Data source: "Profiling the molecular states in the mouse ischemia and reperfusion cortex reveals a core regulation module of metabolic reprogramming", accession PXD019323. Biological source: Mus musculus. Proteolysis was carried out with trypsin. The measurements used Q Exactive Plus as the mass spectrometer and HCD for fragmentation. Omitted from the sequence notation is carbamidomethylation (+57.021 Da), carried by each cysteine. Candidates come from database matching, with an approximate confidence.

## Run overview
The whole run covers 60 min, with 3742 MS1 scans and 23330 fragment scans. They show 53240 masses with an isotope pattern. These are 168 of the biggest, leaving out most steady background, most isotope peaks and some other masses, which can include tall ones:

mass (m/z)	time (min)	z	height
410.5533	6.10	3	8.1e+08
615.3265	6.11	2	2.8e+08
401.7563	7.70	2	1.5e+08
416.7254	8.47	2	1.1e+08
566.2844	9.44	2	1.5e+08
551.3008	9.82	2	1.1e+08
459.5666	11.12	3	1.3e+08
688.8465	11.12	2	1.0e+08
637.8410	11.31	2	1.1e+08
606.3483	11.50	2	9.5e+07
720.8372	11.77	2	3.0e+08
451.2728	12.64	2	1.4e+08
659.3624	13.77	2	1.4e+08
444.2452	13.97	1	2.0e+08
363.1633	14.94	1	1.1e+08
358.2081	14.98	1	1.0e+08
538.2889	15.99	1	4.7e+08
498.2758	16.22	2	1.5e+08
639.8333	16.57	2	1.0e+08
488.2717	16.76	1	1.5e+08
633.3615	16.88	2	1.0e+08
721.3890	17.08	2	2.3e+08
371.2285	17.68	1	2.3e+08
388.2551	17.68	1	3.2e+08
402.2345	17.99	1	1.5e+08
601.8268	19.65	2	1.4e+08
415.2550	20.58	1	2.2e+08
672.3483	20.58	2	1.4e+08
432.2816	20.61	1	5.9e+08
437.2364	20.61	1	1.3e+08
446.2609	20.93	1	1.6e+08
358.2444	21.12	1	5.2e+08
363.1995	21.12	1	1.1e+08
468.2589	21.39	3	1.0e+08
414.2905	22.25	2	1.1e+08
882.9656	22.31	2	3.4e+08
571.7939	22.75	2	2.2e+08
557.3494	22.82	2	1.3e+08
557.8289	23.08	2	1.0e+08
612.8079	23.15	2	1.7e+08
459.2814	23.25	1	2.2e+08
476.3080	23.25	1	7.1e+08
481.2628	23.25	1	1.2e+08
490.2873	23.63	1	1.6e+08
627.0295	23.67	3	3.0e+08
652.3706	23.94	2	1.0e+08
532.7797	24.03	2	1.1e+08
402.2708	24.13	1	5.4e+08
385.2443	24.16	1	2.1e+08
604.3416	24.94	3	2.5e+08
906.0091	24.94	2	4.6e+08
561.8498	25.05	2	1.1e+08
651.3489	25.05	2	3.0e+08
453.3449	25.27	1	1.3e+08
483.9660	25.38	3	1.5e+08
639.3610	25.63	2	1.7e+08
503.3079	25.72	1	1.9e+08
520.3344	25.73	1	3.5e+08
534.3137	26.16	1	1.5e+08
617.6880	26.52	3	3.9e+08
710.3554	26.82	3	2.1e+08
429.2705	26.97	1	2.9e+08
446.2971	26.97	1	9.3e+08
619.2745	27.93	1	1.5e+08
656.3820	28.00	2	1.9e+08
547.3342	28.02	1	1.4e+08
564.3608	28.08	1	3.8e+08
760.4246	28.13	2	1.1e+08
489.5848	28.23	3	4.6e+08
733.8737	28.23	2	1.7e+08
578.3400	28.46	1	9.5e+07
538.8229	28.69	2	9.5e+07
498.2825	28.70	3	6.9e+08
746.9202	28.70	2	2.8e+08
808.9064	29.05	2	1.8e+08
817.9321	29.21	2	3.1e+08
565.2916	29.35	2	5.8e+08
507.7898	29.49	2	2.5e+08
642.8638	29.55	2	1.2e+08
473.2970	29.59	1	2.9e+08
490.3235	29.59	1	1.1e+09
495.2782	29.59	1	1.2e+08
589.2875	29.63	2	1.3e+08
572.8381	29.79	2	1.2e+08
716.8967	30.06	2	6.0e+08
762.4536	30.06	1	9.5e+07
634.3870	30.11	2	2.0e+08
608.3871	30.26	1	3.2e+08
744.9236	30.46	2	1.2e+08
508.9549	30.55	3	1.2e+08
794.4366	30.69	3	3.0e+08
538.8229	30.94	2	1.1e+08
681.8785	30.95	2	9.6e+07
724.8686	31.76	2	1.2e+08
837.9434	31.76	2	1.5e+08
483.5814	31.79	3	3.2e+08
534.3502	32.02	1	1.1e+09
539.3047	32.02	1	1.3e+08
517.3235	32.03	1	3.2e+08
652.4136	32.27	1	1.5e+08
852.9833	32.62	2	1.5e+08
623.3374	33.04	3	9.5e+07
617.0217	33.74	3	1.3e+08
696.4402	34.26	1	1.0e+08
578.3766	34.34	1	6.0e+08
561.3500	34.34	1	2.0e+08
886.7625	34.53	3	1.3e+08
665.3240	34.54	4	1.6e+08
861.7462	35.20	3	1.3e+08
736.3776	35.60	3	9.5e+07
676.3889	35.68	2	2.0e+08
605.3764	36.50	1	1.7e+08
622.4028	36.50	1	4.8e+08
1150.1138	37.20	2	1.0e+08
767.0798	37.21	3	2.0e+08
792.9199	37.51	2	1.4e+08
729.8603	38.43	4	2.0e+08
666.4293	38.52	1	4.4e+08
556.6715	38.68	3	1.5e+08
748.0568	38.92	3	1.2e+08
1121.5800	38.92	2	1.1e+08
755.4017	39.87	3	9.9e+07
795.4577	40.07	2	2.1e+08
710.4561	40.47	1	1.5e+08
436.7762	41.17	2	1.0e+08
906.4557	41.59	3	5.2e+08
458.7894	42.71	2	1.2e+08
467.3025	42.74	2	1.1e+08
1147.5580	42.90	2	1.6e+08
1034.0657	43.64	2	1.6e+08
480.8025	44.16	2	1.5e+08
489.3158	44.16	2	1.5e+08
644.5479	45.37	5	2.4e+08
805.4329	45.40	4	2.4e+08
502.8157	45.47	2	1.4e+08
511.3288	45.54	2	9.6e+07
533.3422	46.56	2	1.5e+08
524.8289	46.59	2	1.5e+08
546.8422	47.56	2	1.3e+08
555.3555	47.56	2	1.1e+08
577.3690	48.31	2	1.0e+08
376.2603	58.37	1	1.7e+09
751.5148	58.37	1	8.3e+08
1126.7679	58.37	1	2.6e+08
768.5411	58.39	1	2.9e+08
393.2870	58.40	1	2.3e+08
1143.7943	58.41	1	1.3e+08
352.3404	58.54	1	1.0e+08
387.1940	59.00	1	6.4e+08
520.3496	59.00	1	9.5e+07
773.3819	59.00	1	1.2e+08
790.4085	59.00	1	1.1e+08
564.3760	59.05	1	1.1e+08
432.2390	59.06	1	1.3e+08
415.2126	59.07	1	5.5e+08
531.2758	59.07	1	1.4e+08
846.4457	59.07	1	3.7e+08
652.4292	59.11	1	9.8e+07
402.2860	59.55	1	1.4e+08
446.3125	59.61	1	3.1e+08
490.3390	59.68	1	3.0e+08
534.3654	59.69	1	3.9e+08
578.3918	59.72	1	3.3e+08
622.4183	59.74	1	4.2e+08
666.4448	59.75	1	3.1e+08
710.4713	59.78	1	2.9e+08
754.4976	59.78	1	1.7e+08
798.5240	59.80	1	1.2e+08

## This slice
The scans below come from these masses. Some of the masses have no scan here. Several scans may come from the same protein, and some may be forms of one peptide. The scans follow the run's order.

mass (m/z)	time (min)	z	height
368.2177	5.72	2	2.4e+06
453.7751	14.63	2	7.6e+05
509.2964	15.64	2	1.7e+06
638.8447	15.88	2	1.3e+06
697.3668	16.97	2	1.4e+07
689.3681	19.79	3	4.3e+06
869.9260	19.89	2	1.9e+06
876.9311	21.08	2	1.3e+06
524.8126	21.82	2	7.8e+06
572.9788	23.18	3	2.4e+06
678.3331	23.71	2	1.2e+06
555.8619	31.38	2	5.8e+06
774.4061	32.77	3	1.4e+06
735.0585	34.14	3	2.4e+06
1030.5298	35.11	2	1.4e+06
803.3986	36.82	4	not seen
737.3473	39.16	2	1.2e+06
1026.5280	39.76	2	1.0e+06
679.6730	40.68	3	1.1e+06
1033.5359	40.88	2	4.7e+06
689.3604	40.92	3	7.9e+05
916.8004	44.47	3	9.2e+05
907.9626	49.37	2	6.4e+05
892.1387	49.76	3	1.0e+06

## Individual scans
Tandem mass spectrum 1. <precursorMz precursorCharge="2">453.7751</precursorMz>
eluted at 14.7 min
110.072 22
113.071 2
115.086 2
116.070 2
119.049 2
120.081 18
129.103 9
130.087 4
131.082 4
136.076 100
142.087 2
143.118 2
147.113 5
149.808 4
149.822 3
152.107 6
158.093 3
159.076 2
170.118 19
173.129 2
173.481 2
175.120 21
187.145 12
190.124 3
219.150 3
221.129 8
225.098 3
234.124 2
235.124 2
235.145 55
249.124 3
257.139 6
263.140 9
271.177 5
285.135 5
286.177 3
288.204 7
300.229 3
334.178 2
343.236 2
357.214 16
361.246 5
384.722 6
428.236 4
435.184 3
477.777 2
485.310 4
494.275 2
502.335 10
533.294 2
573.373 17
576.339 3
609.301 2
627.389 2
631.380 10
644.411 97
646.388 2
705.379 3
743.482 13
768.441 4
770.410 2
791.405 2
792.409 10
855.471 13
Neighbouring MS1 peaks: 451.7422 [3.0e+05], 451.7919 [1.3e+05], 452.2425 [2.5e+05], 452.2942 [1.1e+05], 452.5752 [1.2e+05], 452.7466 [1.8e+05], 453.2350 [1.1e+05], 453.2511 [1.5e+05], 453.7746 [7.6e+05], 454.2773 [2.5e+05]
Peptide: YVAAK(hib)IR, probability 0.90
Peak identities: 175.120 y1; 288.204 y2; 502.335 y3; 573.373 y4; 644.411 y5; 743.482 y6; 263.140 b2; 334.178 b3; 158.093 y1-NH3; 271.177 y2-NH3; 485.310 y3-NH3; 627.389 y5-NH3; 235.145 a2; 286.177 AK(hib) internal; 357.214 AAK(hib) internal; 136.076 immonium Y

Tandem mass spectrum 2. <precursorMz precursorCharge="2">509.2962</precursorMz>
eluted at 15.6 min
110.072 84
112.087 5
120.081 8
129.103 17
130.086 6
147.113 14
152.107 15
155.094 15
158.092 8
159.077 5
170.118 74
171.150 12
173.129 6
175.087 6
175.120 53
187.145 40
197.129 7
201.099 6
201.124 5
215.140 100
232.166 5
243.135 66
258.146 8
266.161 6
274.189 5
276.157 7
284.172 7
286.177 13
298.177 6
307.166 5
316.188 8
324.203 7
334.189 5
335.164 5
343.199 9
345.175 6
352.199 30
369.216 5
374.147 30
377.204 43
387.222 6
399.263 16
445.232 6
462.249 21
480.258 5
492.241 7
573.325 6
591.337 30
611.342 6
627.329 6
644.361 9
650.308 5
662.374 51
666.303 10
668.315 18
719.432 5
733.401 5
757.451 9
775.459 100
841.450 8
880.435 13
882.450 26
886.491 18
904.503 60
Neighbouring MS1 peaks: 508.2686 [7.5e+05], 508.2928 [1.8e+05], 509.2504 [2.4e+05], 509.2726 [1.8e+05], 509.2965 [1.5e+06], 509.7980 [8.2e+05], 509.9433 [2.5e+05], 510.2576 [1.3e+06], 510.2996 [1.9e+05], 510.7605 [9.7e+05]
Peptide: IELAK(hib)TEK, probability 0.90
Peak identities: 147.113 y1; 276.157 y2; 377.204 y3; 591.337 y4; 662.374 y5; 775.459 y6; 904.503 y7; 243.135 b2; 129.103 y1-H2O; 130.086 y1-NH3; 258.146 y2-H2O; 573.325 y4-H2O; 644.361 y5-H2O; 757.451 y6-H2O; 886.491 y7-H2O; 215.140 a2; 286.177 AK(hib) internal; 298.177 K(hib)T-H2O internal; 316.188 K(hib)T internal; 369.216 AK(hib)T-H2O internal; 387.222 AK(hib)T internal; 399.263 LAK(hib) internal; 445.232 K(hib)TE internal

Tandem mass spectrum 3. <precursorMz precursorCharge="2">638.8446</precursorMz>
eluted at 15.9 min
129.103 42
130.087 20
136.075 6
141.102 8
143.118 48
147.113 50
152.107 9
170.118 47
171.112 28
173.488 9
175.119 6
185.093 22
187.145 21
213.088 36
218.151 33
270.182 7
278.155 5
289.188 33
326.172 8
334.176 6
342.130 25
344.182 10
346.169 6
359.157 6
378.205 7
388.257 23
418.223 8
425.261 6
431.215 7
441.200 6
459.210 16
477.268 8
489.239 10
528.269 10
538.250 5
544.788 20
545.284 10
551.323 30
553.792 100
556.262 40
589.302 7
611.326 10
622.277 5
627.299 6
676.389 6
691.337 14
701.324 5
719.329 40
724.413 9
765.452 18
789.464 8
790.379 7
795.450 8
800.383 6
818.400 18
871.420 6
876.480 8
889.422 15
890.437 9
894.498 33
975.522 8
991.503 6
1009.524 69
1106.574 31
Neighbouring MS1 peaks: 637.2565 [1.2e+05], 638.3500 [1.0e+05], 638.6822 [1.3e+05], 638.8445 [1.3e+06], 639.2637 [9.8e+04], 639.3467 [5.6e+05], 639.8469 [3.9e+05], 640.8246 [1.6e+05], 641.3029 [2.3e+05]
Peptide: VAPDEK(hib)YVAAK, probability 0.90
Peak identities: 147.113 y1; 218.151 y2; 289.188 y3; 388.257 y4; 551.323 y5; 765.452 y6; 894.498 y7; 1009.524 y8; 1106.574 y9; 553.792 y9²⁺; 171.112 b2; 129.103 y1-H2O; 130.087 y1-NH3; 876.480 y7-H2O; 991.503 y8-H2O; 544.788 y9-H2O²⁺; 545.284 y9-NH3²⁺; 871.420 b7-H2O; 143.118 a2; 185.093 PD-CO internal; 213.088 PD internal; 326.172 EK(hib)-H2O internal; 334.176 YVA internal; 342.130 PDE internal; 344.182 EK(hib) internal; 378.205 K(hib)Y internal; 441.200 DEK(hib)-H2O internal; 459.210 DEK(hib) internal; 556.262 PDEK(hib) internal; 622.277 DEK(hib)Y internal; 719.329 PDEK(hib)Y internal; 818.400 PDEK(hib)YV internal; 136.075 immonium Y

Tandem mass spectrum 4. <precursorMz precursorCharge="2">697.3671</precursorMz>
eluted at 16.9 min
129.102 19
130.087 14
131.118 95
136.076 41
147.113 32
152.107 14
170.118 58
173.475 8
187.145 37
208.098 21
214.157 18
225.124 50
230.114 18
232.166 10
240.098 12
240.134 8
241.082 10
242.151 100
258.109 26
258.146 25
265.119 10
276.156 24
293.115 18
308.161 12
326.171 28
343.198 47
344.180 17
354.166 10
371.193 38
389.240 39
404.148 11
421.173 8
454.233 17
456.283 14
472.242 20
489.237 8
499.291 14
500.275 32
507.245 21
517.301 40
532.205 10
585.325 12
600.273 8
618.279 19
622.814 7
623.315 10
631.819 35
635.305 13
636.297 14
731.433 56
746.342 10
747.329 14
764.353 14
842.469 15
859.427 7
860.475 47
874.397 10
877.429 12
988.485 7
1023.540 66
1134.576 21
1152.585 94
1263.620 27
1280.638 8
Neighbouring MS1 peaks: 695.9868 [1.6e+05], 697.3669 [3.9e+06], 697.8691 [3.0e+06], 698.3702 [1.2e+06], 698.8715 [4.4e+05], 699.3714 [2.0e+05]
Peptide: IQEYEK(hib)QLEK, probability 0.90
Peak identities: 147.113 y1; 276.156 y2; 389.240 y3; 517.301 y4; 731.433 y5; 860.475 y6; 1023.540 y7; 1152.585 y8; 1280.638 y9; 242.151 b2; 371.193 b3; 877.429 b6; 129.102 y1-H2O; 130.087 y1-NH3; 258.146 y2-H2O; 499.291 y4-H2O; 500.275 y4-NH3; 842.469 y6-H2O; 1134.576 y8-H2O; 1263.620 y9-NH3; 631.819 y9-H2O²⁺; 225.124 b2-NH3; 354.166 b3-NH3; 859.427 b6-H2O; 214.157 a2; 343.198 a3; 230.114 QE-CO internal; 240.098 QE-H2O internal; 258.109 QE internal; 265.119 EY-CO internal; 293.115 EY internal; 326.171 EK(hib)-H2O internal; 344.180 EK(hib) internal; 421.173 QEY internal; 454.233 EK(hib)Q-H2O internal; 456.283 K(hib)QL internal; 472.242 EK(hib)Q internal; 489.237 YEK(hib)-H2O internal; 507.245 YEK(hib) internal; 585.325 EK(hib)QL internal; 635.305 YEK(hib)Q internal; 136.076 immonium Y

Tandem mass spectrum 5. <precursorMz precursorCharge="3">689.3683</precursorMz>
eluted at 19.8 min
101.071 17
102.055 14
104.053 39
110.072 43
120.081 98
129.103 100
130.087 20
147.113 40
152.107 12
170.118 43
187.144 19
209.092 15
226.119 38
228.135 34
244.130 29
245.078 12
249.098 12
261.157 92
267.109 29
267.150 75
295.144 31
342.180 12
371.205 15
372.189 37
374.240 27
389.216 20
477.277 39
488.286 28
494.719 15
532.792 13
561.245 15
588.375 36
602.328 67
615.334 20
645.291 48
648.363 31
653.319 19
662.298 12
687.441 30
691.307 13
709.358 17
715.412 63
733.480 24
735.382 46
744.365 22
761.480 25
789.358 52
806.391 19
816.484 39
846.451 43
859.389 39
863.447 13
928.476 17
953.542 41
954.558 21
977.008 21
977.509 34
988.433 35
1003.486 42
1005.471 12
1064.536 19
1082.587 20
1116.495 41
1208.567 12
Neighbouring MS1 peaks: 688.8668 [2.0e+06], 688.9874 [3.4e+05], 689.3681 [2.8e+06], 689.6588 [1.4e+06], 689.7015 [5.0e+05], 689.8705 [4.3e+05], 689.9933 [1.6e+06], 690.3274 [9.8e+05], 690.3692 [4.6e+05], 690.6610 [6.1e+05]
Peptide: unknown

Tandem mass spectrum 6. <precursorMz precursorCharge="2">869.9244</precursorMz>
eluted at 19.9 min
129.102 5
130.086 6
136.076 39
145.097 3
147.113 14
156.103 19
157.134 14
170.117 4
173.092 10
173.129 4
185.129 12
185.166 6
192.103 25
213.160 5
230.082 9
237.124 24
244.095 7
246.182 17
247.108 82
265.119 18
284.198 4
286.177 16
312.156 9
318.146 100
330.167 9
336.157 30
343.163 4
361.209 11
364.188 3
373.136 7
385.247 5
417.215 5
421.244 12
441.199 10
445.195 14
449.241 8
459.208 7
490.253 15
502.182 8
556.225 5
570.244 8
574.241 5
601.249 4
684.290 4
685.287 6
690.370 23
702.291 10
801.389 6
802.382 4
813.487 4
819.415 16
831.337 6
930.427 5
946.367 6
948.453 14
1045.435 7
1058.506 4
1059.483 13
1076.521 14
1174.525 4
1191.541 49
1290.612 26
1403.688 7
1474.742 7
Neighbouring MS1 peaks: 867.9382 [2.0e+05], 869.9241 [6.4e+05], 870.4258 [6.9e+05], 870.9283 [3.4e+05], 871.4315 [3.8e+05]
Peptide: YTALVDQEEK(lac)EDVK, probability 0.90
Peak identities: 147.113 y1; 246.182 y2; 361.209 y3; 490.253 y4; 690.370 y5; 819.415 y6; 948.453 y7; 1076.521 y8; 1191.541 y9; 1290.612 y10; 1403.688 y11; 1474.742 y12; 265.119 b2; 336.157 b3; 449.241 b4; 129.102 y1-H2O; 130.086 y1-NH3; 802.382 y6-NH3; 1058.506 y8-H2O; 1059.483 y8-NH3; 1174.525 y9-NH3; 247.108 b2-H2O; 318.146 b3-H2O; 237.124 a2; 421.244 a4; 145.097 TA-CO internal; 157.134 AL-CO internal; 173.092 TA internal; 185.129 AL internal; 185.166 LV-CO internal; 213.160 LV internal; 244.095 DQ internal; 284.198 ALV internal; 286.177 TAL internal; 312.156 EK(lac)-H2O internal; 330.167 EK(lac) internal; 343.163 VDQ internal; 373.136 DQE internal; 385.247 TALV internal; 441.199 EEK(lac)-H2O internal; 445.195 K(lac)ED internal; 459.208 EEK(lac) internal; 502.182 DQEE internal; 574.241 EK(lac)ED internal; 136.076 immonium Y

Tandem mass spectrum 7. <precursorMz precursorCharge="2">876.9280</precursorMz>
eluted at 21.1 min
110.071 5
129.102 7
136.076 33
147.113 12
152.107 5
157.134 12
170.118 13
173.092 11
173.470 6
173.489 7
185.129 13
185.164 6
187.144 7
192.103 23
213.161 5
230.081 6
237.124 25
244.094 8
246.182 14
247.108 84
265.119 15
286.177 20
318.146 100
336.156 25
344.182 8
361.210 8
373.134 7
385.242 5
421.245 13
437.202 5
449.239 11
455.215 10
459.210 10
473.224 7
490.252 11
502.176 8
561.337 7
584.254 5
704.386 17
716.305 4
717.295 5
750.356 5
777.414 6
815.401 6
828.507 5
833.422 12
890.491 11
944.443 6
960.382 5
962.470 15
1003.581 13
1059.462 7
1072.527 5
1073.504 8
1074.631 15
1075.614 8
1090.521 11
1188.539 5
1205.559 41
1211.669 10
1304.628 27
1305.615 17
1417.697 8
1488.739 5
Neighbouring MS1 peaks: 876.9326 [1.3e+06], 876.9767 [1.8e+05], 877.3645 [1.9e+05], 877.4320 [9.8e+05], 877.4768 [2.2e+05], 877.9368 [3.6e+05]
Relative to scan 6, the neutral mass is about 14.01 Da heavier. Shared peaks include that scan's b2, b3, b4, y1, y2, y3 and y4. Shifted by that mass: that scan's y5 to 704.386, y6 to 833.422, y7 to 962.470, y8 to 1090.521, y9 to 1205.559.
Peptide: YTALVDQEEK(hib)EDVK, probability 0.90
Peak identities: 147.113 y1; 246.182 y2; 361.210 y3; 490.252 y4; 704.386 y5; 833.422 y6; 962.470 y7; 1090.521 y8; 1205.559 y9; 1304.628 y10; 1417.697 y11; 1488.739 y12; 265.119 b2; 336.156 b3; 449.239 b4; 129.102 y1-H2O; 344.182 y3-NH3; 473.224 y4-NH3; 1072.527 y8-H2O; 1073.504 y8-NH3; 1188.539 y9-NH3; 247.108 b2-H2O; 318.146 b3-H2O; 237.124 a2; 421.245 a4; 157.134 AL-CO internal; 173.092 TA internal; 185.129 AL internal; 185.164 LV-CO internal; 213.161 LV internal; 244.094 DQ internal; 286.177 TAL internal; 373.134 DQE internal; 459.210 K(hib)ED internal; 502.176 DQEE internal; 136.076 immonium Y

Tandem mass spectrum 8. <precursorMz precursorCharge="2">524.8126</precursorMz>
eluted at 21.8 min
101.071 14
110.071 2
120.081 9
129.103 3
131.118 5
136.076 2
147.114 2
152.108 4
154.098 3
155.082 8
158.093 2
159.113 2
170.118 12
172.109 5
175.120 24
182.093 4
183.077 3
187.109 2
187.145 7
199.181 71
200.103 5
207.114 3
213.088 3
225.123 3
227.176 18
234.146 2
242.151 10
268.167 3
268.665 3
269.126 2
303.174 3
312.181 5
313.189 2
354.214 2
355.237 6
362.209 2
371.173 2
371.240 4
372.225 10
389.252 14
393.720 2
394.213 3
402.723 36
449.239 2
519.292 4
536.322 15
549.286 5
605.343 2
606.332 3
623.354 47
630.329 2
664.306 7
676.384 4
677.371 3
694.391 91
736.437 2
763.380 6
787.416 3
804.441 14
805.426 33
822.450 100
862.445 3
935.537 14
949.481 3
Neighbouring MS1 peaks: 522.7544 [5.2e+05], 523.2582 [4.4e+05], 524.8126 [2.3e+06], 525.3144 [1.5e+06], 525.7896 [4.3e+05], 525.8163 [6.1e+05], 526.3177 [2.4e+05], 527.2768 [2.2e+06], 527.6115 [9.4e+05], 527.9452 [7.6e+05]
Peptide: LLQASFK(hib)R, probability 0.90
Peak identities: 175.120 y1; 389.252 y2; 536.322 y3; 623.354 y4; 312.181 y4²⁺; 694.391 y5; 822.450 y6; 935.537 y7; 227.176 b2; 355.237 b3; 158.093 y1-NH3; 371.240 y2-H2O; 372.225 y2-NH3; 519.292 y3-NH3; 605.343 y4-H2O; 606.332 y4-NH3; 303.174 y4-H2O²⁺; 676.384 y5-H2O; 677.371 y5-NH3; 804.441 y6-H2O; 805.426 y6-NH3; 402.723 y6-H2O²⁺; 199.181 a2; 172.109 QA-CO internal; 200.103 QA internal; 242.151 LQ internal; 313.189 LQA internal; 362.209 FK(hib) internal; 449.239 SFK(hib) internal; 101.071 immonium Q; 120.081 immonium F

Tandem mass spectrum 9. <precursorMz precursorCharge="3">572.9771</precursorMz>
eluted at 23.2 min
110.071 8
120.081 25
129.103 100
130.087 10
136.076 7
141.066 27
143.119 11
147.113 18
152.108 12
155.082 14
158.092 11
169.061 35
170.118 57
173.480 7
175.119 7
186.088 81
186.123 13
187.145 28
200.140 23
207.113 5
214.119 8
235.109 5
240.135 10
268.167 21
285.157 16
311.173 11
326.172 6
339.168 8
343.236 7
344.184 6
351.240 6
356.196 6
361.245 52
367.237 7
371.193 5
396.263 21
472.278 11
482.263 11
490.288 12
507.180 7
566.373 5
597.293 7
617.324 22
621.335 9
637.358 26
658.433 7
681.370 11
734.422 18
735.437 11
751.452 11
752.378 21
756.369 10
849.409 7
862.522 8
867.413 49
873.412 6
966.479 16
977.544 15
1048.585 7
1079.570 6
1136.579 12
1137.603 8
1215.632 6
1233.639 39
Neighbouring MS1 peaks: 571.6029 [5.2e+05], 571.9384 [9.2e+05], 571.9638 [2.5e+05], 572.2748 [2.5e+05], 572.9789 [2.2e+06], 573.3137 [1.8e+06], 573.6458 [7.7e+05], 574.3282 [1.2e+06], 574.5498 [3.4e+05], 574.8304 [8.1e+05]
Peptide: ANVAKPGLVDDFEK(hib)K, probability 0.90
Peak identities: 147.113 y1; 361.245 y2; 490.288 y3; 637.358 y4; 752.378 y5; 867.413 y6; 966.479 y7; 1079.570 y8; 1136.579 y9; 1233.639 y10; 617.324 y10²⁺; 681.370 y11²⁺; 186.088 b2; 285.157 b3; 356.196 b4; 751.452 b8; 129.103 y1-H2O; 130.087 y1-NH3; 343.236 y2-H2O; 472.278 y3-H2O; 849.409 y6-H2O; 1215.632 y10-H2O; 169.061 b2-NH3; 339.168 b4-NH3; 621.335 b7-NH3; 311.173 b7-NH3²⁺; 734.422 b8-NH3; 158.092 a2; 155.082 PG internal; 186.123 NV-CO internal; 200.140 AK internal; 214.119 NV internal; 268.167 PGL internal; 326.172 EK(hib)-H2O internal; 344.184 EK(hib) internal; 367.237 PGLV internal; 396.263 VAKP internal; 482.263 PGLVD internal; 597.293 PGLVDD internal; 120.081 immonium F

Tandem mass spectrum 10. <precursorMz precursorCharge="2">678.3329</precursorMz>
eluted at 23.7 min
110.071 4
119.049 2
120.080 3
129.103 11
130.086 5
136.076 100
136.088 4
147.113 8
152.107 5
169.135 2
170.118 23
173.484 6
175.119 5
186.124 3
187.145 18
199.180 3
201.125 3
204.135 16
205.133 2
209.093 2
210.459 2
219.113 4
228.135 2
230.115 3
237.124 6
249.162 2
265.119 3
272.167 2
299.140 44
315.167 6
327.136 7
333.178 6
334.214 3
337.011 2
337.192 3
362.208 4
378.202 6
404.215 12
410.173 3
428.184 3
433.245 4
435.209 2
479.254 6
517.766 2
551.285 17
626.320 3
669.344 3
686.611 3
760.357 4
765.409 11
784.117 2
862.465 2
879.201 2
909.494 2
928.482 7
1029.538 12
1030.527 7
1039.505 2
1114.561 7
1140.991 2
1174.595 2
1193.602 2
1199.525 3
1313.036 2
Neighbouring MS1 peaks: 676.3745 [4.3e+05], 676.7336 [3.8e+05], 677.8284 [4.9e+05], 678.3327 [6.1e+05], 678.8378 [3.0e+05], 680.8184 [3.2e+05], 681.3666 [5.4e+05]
Peptide: YYTYK(hib)FAEGK, probability 0.90
Peak identities: 147.113 y1; 204.135 y2; 333.178 y3; 404.215 y4; 551.285 y5; 928.482 y7; 1029.538 y8; 327.136 b2; 428.184 b3; 129.103 y1-H2O; 130.086 y1-NH3; 186.124 y2-H2O; 315.167 y3-H2O; 410.173 b3-H2O; 299.140 a2; 219.113 FA internal; 237.124 YT-CO internal; 265.119 YT internal; 334.214 K(hib)F-CO internal; 362.208 K(hib)F internal; 378.202 YK(hib) internal; 433.245 K(hib)FA internal; 479.254 TYK(hib) internal; 626.320 TYK(hib)F internal; 120.080 immonium F; 136.076 immonium Y

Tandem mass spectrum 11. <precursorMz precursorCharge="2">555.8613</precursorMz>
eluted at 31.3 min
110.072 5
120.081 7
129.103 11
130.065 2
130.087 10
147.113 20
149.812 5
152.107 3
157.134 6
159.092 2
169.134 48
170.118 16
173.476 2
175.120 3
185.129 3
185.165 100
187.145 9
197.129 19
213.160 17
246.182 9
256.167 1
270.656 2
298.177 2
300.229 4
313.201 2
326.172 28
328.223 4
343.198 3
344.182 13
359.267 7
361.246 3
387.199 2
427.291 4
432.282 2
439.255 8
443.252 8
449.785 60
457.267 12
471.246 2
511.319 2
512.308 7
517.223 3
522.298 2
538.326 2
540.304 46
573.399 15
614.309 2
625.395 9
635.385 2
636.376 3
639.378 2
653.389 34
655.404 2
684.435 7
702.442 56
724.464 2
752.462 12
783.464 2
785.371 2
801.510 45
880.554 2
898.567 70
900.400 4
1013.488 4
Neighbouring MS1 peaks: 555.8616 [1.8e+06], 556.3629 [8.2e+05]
Peptide: VIPVEK(hib)LVK, probability 0.90
Peak identities: 147.113 y1; 246.182 y2; 359.267 y3; 573.399 y4; 702.442 y5; 801.510 y6; 898.567 y7; 449.785 y7²⁺; 213.160 b2; 538.326 b5; 752.462 b6; 129.103 y1-H2O; 130.087 y1-NH3; 684.435 y5-H2O; 880.554 y7-H2O; 185.165 a2; 724.464 a6; 169.134 PV-CO internal; 197.129 PV internal; 300.229 K(hib)L-CO internal; 326.172 PVE internal; 328.223 K(hib)L internal; 344.182 EK(hib) internal; 427.291 K(hib)LV internal; 439.255 IPVE internal; 443.252 VEK(hib) internal; 457.267 EK(hib)L internal; 540.304 PVEK(hib) internal; 653.389 PVEK(hib)L internal

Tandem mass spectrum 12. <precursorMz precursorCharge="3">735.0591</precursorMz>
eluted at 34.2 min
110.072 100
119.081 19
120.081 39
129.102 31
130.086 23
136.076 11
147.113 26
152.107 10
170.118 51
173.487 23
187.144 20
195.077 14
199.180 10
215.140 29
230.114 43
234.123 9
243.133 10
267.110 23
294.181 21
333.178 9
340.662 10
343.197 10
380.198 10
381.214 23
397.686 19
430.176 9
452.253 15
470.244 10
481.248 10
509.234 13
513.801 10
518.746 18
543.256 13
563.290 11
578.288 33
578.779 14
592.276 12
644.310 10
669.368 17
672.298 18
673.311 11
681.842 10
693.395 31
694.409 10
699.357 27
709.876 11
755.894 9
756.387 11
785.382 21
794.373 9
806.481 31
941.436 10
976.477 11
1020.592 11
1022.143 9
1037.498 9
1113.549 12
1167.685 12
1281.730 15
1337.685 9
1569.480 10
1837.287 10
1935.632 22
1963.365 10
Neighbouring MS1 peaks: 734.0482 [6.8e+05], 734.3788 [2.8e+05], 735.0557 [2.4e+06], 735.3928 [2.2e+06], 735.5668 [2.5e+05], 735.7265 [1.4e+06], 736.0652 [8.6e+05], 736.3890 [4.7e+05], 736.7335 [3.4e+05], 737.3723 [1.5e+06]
Peptide: LEHEYIHNFK(hib)LLQASFK, probability 0.90
Peak identities: 147.113 y1; 294.181 y2; 381.214 y3; 452.253 y4; 693.395 y6; 806.481 y7; 1020.592 y8; 1167.685 y9; 1281.730 y10; 243.133 b2; 380.198 b3; 509.234 b4; 672.298 b5; 785.382 b6; 518.746 b8²⁺; 592.276 b9²⁺; 699.357 b10²⁺; 755.894 b11²⁺; 129.102 y1-H2O; 130.086 y1-NH3; 563.290 y5-NH3; 215.140 a2; 267.110 EH internal; 430.176 HEY internal; 543.256 HEYI internal; 110.072 immonium H; 120.081 immonium F; 136.076 immonium Y

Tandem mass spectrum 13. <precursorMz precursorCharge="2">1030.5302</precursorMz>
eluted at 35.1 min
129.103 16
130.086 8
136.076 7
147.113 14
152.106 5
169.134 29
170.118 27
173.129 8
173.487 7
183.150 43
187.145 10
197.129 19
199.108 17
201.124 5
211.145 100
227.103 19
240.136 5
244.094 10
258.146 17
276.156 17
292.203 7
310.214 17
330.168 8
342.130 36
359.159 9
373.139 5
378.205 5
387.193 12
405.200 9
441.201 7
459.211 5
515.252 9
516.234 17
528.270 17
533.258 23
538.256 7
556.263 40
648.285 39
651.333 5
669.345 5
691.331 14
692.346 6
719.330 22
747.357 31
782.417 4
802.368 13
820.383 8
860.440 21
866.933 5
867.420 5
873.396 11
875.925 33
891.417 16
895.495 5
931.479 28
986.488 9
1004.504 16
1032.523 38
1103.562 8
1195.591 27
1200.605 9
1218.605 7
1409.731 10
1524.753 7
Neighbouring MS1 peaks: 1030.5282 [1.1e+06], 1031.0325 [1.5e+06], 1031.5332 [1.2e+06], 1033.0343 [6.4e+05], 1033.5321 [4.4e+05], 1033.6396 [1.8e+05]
Peptide: IPVPEDK(hib)YTALVDQEEK, probability 0.90
Peak identities: 147.113 y1; 276.156 y2; 405.200 y3; 533.258 y4; 648.285 y5; 747.357 y6; 860.440 y7; 931.479 y8; 1032.523 y9; 1195.591 y10; 1409.731 y11; 1524.753 y12; 875.925 y14²⁺; 211.145 b2; 310.214 b3; 651.333 b6; 129.103 y1-H2O; 130.086 y1-NH3; 258.146 y2-H2O; 387.193 y3-H2O; 515.252 y4-H2O; 516.234 y4-NH3; 867.420 y14-NH3²⁺; 292.203 b3-H2O; 183.150 a2; 169.134 PV-CO internal; 197.129 PV internal; 199.108 PE-CO internal; 227.103 PE internal; 244.094 DQ internal; 330.168 DK(hib) internal; 342.130 PED internal; 373.139 DQE internal; 378.205 K(hib)Y internal; 441.201 VPED internal; 459.211 EDK(hib) internal; 538.256 PVPED internal; 556.263 PEDK(hib) internal; 719.330 PEDK(hib)Y internal; 136.076 immonium Y

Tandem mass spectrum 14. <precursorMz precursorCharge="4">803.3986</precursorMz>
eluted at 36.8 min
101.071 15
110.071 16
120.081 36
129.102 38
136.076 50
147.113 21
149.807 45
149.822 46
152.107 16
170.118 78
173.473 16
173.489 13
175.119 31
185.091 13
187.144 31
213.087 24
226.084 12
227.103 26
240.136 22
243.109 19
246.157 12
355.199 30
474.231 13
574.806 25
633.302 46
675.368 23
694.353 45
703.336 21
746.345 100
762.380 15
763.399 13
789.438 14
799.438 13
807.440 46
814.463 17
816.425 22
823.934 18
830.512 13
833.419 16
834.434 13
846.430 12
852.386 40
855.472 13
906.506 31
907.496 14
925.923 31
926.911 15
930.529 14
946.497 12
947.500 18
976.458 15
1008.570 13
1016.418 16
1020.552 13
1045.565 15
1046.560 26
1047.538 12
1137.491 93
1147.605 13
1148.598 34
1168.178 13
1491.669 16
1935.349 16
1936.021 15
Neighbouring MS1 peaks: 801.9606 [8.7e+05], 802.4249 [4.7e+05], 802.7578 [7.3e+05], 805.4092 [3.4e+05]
Peptide: IDTHNIIVNQLVFPDPEKPCK(hib)MCEAR, probability 0.35
Peak identities: 175.119 y1; 246.157 y2; 1137.491 y8; 633.302 y9²⁺; 1491.669 y11; 746.345 y11²⁺; 852.386 y13²⁺; 925.923 y14²⁺; 694.353 b6; 807.440 b7; 906.506 b8; 1020.552 b9; 1148.598 b10; 574.806 b10²⁺; 789.438 b7-H2O; 355.199 PEK internal; 101.071 immonium Q; 110.071 immonium H; 120.081 immonium F

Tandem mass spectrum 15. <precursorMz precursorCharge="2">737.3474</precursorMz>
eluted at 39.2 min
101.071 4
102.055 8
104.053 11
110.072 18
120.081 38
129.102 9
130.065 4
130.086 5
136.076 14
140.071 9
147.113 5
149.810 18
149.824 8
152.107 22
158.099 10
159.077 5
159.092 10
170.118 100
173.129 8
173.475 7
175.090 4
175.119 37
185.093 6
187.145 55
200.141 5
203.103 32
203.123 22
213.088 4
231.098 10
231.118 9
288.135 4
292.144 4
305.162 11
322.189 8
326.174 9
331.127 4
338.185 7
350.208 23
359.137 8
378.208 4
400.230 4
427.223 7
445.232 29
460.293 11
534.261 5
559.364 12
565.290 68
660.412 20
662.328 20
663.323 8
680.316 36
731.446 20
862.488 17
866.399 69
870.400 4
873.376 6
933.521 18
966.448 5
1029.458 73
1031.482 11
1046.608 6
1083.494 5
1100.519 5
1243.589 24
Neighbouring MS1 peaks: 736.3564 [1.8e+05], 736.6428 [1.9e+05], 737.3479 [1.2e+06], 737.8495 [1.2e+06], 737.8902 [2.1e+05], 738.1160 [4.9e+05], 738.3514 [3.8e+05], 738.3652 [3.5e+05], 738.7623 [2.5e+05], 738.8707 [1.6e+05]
Peptide: TEK(hib)YWDGWFR, probability 0.90
Peak identities: 175.119 y1; 322.189 y2; 565.290 y4; 680.316 y5; 866.399 y6; 1029.458 y7; 1243.589 y8; 231.098 b2; 445.232 b3; 305.162 y2-NH3; 213.088 b2-H2O; 427.223 b3-H2O; 203.103 a2; 359.137 WDG internal; 102.055 immonium E; 120.081 immonium F; 136.076 immonium Y; 159.092 immonium W

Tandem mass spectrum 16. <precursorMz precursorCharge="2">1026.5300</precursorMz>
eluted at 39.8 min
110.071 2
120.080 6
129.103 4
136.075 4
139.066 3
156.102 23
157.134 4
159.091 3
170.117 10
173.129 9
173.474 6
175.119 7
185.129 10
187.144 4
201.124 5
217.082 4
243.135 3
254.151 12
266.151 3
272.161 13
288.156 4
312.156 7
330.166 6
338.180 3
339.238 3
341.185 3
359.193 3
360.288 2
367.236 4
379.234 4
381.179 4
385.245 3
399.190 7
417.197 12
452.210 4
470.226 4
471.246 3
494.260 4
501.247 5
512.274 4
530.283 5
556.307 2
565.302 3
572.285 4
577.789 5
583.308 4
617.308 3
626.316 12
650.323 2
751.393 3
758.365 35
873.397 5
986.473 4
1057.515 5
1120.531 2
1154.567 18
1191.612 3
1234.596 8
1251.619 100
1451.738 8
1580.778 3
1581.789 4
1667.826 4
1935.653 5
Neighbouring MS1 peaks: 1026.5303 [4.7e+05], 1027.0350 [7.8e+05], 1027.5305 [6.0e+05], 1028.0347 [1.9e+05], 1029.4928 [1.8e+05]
Peptide: LASLSEK(lac)PPAIDWAYYR, probability 0.90
Peak identities: 175.119 y1; 338.180 y2; 501.247 y3; 572.285 y4; 758.365 y5; 873.397 y6; 986.473 y7; 1057.515 y8; 1154.567 y9; 577.789 y9²⁺; 1251.619 y10; 626.316 y10²⁺; 1451.738 y11; 1580.778 y12; 1667.826 y13; 185.129 b2; 272.161 b3; 385.245 b4; 1234.596 y10-NH3; 617.308 y10-H2O²⁺; 254.151 b3-H2O; 367.236 b4-H2O; 583.308 b6-H2O; 157.134 a2; 173.129 SL-CO internal; 201.124 SL internal; 217.082 SE internal; 266.151 PPA internal; 288.156 SLS internal; 312.156 EK(lac)-H2O internal; 330.166 EK(lac) internal; 359.193 ASLS internal; 379.234 PPAI internal; 399.190 SEK(lac)-H2O internal; 417.197 SEK(lac) internal; 494.260 PPAID internal; 530.283 LSEK(lac) internal; 136.075 immonium Y; 159.091 immonium W; 1581.789 y12 iso1

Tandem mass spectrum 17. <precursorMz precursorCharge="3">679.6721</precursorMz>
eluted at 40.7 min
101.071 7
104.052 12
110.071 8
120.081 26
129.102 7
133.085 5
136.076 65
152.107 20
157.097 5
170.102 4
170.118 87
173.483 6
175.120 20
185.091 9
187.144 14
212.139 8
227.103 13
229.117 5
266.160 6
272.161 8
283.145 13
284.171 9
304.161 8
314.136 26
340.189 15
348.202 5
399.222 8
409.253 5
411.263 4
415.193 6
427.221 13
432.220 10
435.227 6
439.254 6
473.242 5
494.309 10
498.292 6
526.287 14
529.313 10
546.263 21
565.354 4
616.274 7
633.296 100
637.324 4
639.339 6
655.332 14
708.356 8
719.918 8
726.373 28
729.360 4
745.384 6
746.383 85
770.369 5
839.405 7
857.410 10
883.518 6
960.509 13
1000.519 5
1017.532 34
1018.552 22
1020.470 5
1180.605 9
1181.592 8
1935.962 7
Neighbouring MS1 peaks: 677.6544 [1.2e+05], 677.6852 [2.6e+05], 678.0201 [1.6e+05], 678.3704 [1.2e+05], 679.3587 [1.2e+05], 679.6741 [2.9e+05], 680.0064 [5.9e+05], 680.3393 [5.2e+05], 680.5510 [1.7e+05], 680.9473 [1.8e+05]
Peptide: SPELVEAMYGK(hib)LSNQER, probability 0.90
Peak identities: 175.120 y1; 304.161 y2; 432.220 y3; 546.263 y4; 633.296 y5; 746.383 y6; 960.509 y7; 1017.532 y8; 1180.605 y9; 185.091 b2; 314.136 b3; 427.221 b4; 526.287 b5; 655.332 b6; 726.373 b7; 857.410 b8; 1020.470 b9; 415.193 y3-NH3; 616.274 y5-NH3; 729.360 y6-NH3; 1000.519 y8-NH3; 637.324 b6-H2O; 708.356 b7-H2O; 839.405 b8-H2O; 157.097 a2; 399.222 a4; 498.292 a5; 227.103 PE internal; 229.117 VE internal; 272.161 GK(hib) internal; 340.189 PEL internal; 435.227 YGK(hib) internal; 439.254 PELV internal; 639.339 PELVEA internal; 101.071 immonium Q; 104.052 immonium M; 136.076 immonium Y

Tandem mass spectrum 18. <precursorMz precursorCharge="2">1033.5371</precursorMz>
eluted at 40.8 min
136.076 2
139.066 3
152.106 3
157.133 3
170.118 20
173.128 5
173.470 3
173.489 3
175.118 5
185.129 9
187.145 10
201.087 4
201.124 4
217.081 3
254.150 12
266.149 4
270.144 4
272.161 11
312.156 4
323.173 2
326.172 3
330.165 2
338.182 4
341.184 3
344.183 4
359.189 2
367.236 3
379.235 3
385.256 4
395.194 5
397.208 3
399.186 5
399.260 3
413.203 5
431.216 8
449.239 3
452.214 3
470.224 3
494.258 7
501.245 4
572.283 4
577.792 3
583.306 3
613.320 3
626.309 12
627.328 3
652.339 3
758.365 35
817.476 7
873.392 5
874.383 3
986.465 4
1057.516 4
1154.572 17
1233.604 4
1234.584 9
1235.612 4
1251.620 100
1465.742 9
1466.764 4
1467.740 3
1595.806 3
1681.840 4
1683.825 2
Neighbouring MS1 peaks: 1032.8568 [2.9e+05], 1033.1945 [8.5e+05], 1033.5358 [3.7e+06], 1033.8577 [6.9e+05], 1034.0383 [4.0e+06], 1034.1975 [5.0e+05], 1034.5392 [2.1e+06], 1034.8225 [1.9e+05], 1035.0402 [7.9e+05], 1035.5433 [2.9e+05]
Against scan 16, this peptide measures about 14.01 Da heavier. Shared peaks include scan 16's y5, y6, y7, y8, y9, y9²⁺, y10 and y10²⁺. Moved by the same mass: scan 16's y11 to 1465.742, y13 to 1681.840.
Peptide: LASLSEK(hib)PPAIDWAYYR, probability 0.90
Peak identities: 175.118 y1; 338.182 y2; 501.245 y3; 572.283 y4; 758.365 y5; 873.392 y6; 986.465 y7; 1057.516 y8; 1154.572 y9; 577.792 y9²⁺; 1251.620 y10; 626.309 y10²⁺; 1465.742 y11; 1681.840 y13; 185.129 b2; 272.161 b3; 1233.604 y10-H2O; 1234.584 y10-NH3; 254.150 b3-H2O; 367.236 b4-H2O; 583.306 b6-H2O; 157.133 a2; 173.128 SL-CO internal; 201.124 SL internal; 217.081 SE internal; 266.149 PPA internal; 312.156 LSE-H2O internal; 326.172 EK(hib)-H2O internal; 330.165 LSE internal; 344.183 EK(hib) internal; 379.235 PPAI internal; 397.208 PAID internal; 413.203 SEK(hib)-H2O internal; 431.216 SEK(hib) internal; 136.076 immonium Y

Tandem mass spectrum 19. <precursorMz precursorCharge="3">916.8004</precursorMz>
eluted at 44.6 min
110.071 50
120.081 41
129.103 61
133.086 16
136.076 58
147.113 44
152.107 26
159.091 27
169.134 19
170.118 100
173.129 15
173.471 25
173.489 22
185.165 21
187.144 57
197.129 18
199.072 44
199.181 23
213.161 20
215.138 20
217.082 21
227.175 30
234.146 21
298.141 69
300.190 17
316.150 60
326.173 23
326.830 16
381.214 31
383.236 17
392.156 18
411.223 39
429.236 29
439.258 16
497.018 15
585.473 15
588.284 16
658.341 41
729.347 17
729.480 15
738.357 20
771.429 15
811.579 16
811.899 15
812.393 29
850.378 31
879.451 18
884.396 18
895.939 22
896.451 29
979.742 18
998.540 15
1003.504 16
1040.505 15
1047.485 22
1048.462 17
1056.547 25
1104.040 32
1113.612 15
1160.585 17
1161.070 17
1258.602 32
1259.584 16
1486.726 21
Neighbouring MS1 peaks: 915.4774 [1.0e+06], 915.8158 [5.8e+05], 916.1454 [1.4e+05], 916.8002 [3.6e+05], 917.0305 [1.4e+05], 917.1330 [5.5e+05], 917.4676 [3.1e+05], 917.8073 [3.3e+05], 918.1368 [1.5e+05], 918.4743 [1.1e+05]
Peptide: ESVLIISTDPAHNISDAFDQK(hib)FSK, probability 0.65
Peak identities: 147.113 y1; 234.146 y2; 381.214 y3; 1056.547 y8; 1258.602 y10; 811.899 y13²⁺; 895.939 y15²⁺; 1047.485 y18²⁺; 1104.040 y19²⁺; 1160.585 y20²⁺; 217.082 b2; 316.150 b3; 429.236 b4; 129.103 y1-H2O; 199.072 b2-H2O; 298.141 b3-H2O; 411.223 b4-H2O; 110.071 immonium H; 120.081 immonium F

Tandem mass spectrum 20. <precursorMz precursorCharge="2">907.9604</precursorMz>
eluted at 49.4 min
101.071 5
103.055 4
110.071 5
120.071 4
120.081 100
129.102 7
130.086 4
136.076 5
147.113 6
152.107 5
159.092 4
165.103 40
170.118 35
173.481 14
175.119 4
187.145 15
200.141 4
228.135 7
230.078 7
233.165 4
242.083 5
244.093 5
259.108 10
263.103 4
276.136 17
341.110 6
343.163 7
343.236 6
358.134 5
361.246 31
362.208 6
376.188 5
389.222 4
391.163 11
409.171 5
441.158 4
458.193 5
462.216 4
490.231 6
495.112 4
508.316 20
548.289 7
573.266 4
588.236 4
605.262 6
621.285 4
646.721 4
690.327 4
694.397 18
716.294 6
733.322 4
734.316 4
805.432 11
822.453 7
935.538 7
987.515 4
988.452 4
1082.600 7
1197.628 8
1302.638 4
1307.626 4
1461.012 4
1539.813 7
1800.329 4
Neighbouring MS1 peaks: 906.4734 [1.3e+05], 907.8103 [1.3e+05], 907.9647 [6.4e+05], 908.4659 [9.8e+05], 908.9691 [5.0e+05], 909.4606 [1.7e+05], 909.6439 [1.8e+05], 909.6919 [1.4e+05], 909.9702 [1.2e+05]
Peptide: FQDNLDFIQWFK(hib)K, probability 0.90
Peak identities: 147.113 y1; 361.246 y2; 508.316 y3; 694.397 y4; 822.453 y5; 935.538 y6; 1082.600 y7; 1197.628 y8; 1539.813 y11; 276.136 b2; 391.163 b3; 733.322 b6; 1307.626 b10; 129.102 y1-H2O; 130.086 y1-NH3; 343.236 y2-H2O; 805.432 y5-NH3; 259.108 b2-NH3; 716.294 b6-NH3; 200.141 NL-CO internal; 228.135 NL internal; 230.078 DN internal; 244.093 QD internal; 263.103 DF internal; 343.163 DNL internal; 358.134 QDN internal; 362.208 FK(hib) internal; 376.188 LDF internal; 389.222 FIQ internal; 458.193 DNLD internal; 462.216 QWF internal; 490.231 NLDF internal; 548.289 WFK(hib) internal; 101.071 immonium Q; 120.081 immonium F; 159.092 immonium W

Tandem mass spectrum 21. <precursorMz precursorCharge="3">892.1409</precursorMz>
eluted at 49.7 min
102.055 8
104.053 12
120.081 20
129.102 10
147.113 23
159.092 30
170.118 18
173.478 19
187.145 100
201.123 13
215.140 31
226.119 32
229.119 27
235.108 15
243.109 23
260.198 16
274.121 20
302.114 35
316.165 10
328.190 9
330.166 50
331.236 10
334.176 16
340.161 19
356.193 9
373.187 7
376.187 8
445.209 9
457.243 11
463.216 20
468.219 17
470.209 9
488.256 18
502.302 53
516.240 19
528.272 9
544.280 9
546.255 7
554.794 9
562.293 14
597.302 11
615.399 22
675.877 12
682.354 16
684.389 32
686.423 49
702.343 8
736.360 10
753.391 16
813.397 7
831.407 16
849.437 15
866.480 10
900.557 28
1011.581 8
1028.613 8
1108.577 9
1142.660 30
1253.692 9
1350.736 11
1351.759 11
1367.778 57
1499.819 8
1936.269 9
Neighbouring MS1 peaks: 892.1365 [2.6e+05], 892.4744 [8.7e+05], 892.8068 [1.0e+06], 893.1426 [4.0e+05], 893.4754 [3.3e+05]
Peptide: TIDWVSFVEVMPQNQK(hib)AIGNALK, probability 0.90
Peak identities: 147.113 y1; 260.198 y2; 331.236 y3; 502.302 y5; 686.423 y7; 900.557 y8; 1028.613 y9; 1142.660 y10; 1367.778 y12; 684.389 y12²⁺; 215.140 b2; 330.166 b3; 516.240 b4; 702.343 b6; 129.102 y1-H2O; 1011.581 y9-NH3; 1253.692 y11-NH3; 1350.736 y12-NH3; 675.877 y12-NH3²⁺; 597.302 b5-H2O; 831.407 b7-H2O; 187.145 a2; 488.256 a4; 201.123 ID-CO internal; 226.119 PQ internal; 229.119 ID internal; 235.108 SF internal; 243.109 QN internal; 274.121 DW-CO internal; 302.114 DW internal; 316.165 VSF-H2O internal; 328.190 VEV internal; 334.176 VSF internal; 340.161 PQN internal; 356.193 AIGN internal; 373.187 WVS internal; 376.187 FVE internal; 457.243 NQK(hib) internal; 468.219 PQNQ internal; 682.354 PQNQK(hib) internal; 753.391 PQNQK(hib)A internal; 102.055 immonium E; 104.053 immonium M; 120.081 immonium F; 159.092 immonium W

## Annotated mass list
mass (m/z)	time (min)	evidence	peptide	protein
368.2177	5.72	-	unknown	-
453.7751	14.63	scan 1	YVAAK(hib)IR	Prepl
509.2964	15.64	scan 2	IELAK(hib)TEK	Ppme1
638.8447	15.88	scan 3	VAPDEK(hib)YVAAK	Prepl
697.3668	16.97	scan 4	IQEYEK(hib)QLEK	Atp5pd
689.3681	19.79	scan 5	unknown	-
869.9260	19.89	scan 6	YTALVDQEEK(lac)EDVK	Atp5pd
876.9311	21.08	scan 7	YTALVDQEEK(hib)EDVK	Atp5pd
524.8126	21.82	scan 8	LLQASFK(hib)R	Mapre2
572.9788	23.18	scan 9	ANVAKPGLVDDFEK(hib)K	Atp5pd
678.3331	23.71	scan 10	YYTYK(hib)FAEGK	Prepl
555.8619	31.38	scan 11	VIPVEK(hib)LVK	Mapre2
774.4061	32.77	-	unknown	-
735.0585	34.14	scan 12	LEHEYIHNFK(hib)LLQASFK	Mapre2
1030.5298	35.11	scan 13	IPVPEDK(hib)YTALVDQEEK	Atp5pd
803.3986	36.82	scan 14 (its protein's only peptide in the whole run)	IDTHNIIVNQLVFPDPEKPCK(hib)MCEAR (only a guess)	Get3, if the peptide is right (rests on one peptide)
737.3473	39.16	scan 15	TEK(hib)YWDGWFR	Ppme1
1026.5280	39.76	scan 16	LASLSEK(lac)PPAIDWAYYR	Atp5pd
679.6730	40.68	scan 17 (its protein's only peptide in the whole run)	SPELVEAMYGK(hib)LSNQER	Atxn10 (rests on one peptide)
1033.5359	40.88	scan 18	LASLSEK(hib)PPAIDWAYYR	Atp5pd
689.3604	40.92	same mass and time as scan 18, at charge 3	LASLSEK(hib)PPAIDWAYYR	Atp5pd
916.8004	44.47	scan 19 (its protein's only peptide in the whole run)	ESVLIISTDPAHNISDAFDQK(hib)FSK (uncertain)	Get3, if the peptide is right (rests on one peptide)
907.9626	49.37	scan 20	FQDNLDFIQWFK(hib)K	Mapre2
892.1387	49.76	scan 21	TIDWVSFVEVMPQNQK(hib)AIGNALK	Atp5pd

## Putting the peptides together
- Scans 1, 3 and 10: 3 peptides of Prolyl endopeptidase-like (Prepl, Q8C167). These scans cover residues 161-173 and 415-424 of its 725 residues.
- Scans 2 and 15: 2 peptides of Protein phosphatase methylesterase 1 (Ppme1, Q8BVQ5). These scans cover residues 289-303 of its 386 residues.
- Scans 4, 6, 7, 9, 13, 16, 18 and 21: 6 peptides of ATP synthase peripheral stalk subunit d, mitochondrial (Atp5pd, Q9DCX2). These scans cover residues 10-32, 42-73, 79-99 and 112-121 of its 161 residues.
- Scans 8, 11, 12 and 20: 4 peptides of Microtubule-associated protein RP/EB family member 2 (Mapre2, Q8R001). These scans cover residues 109-126, 132-140 and 143-155 of its 326 residues.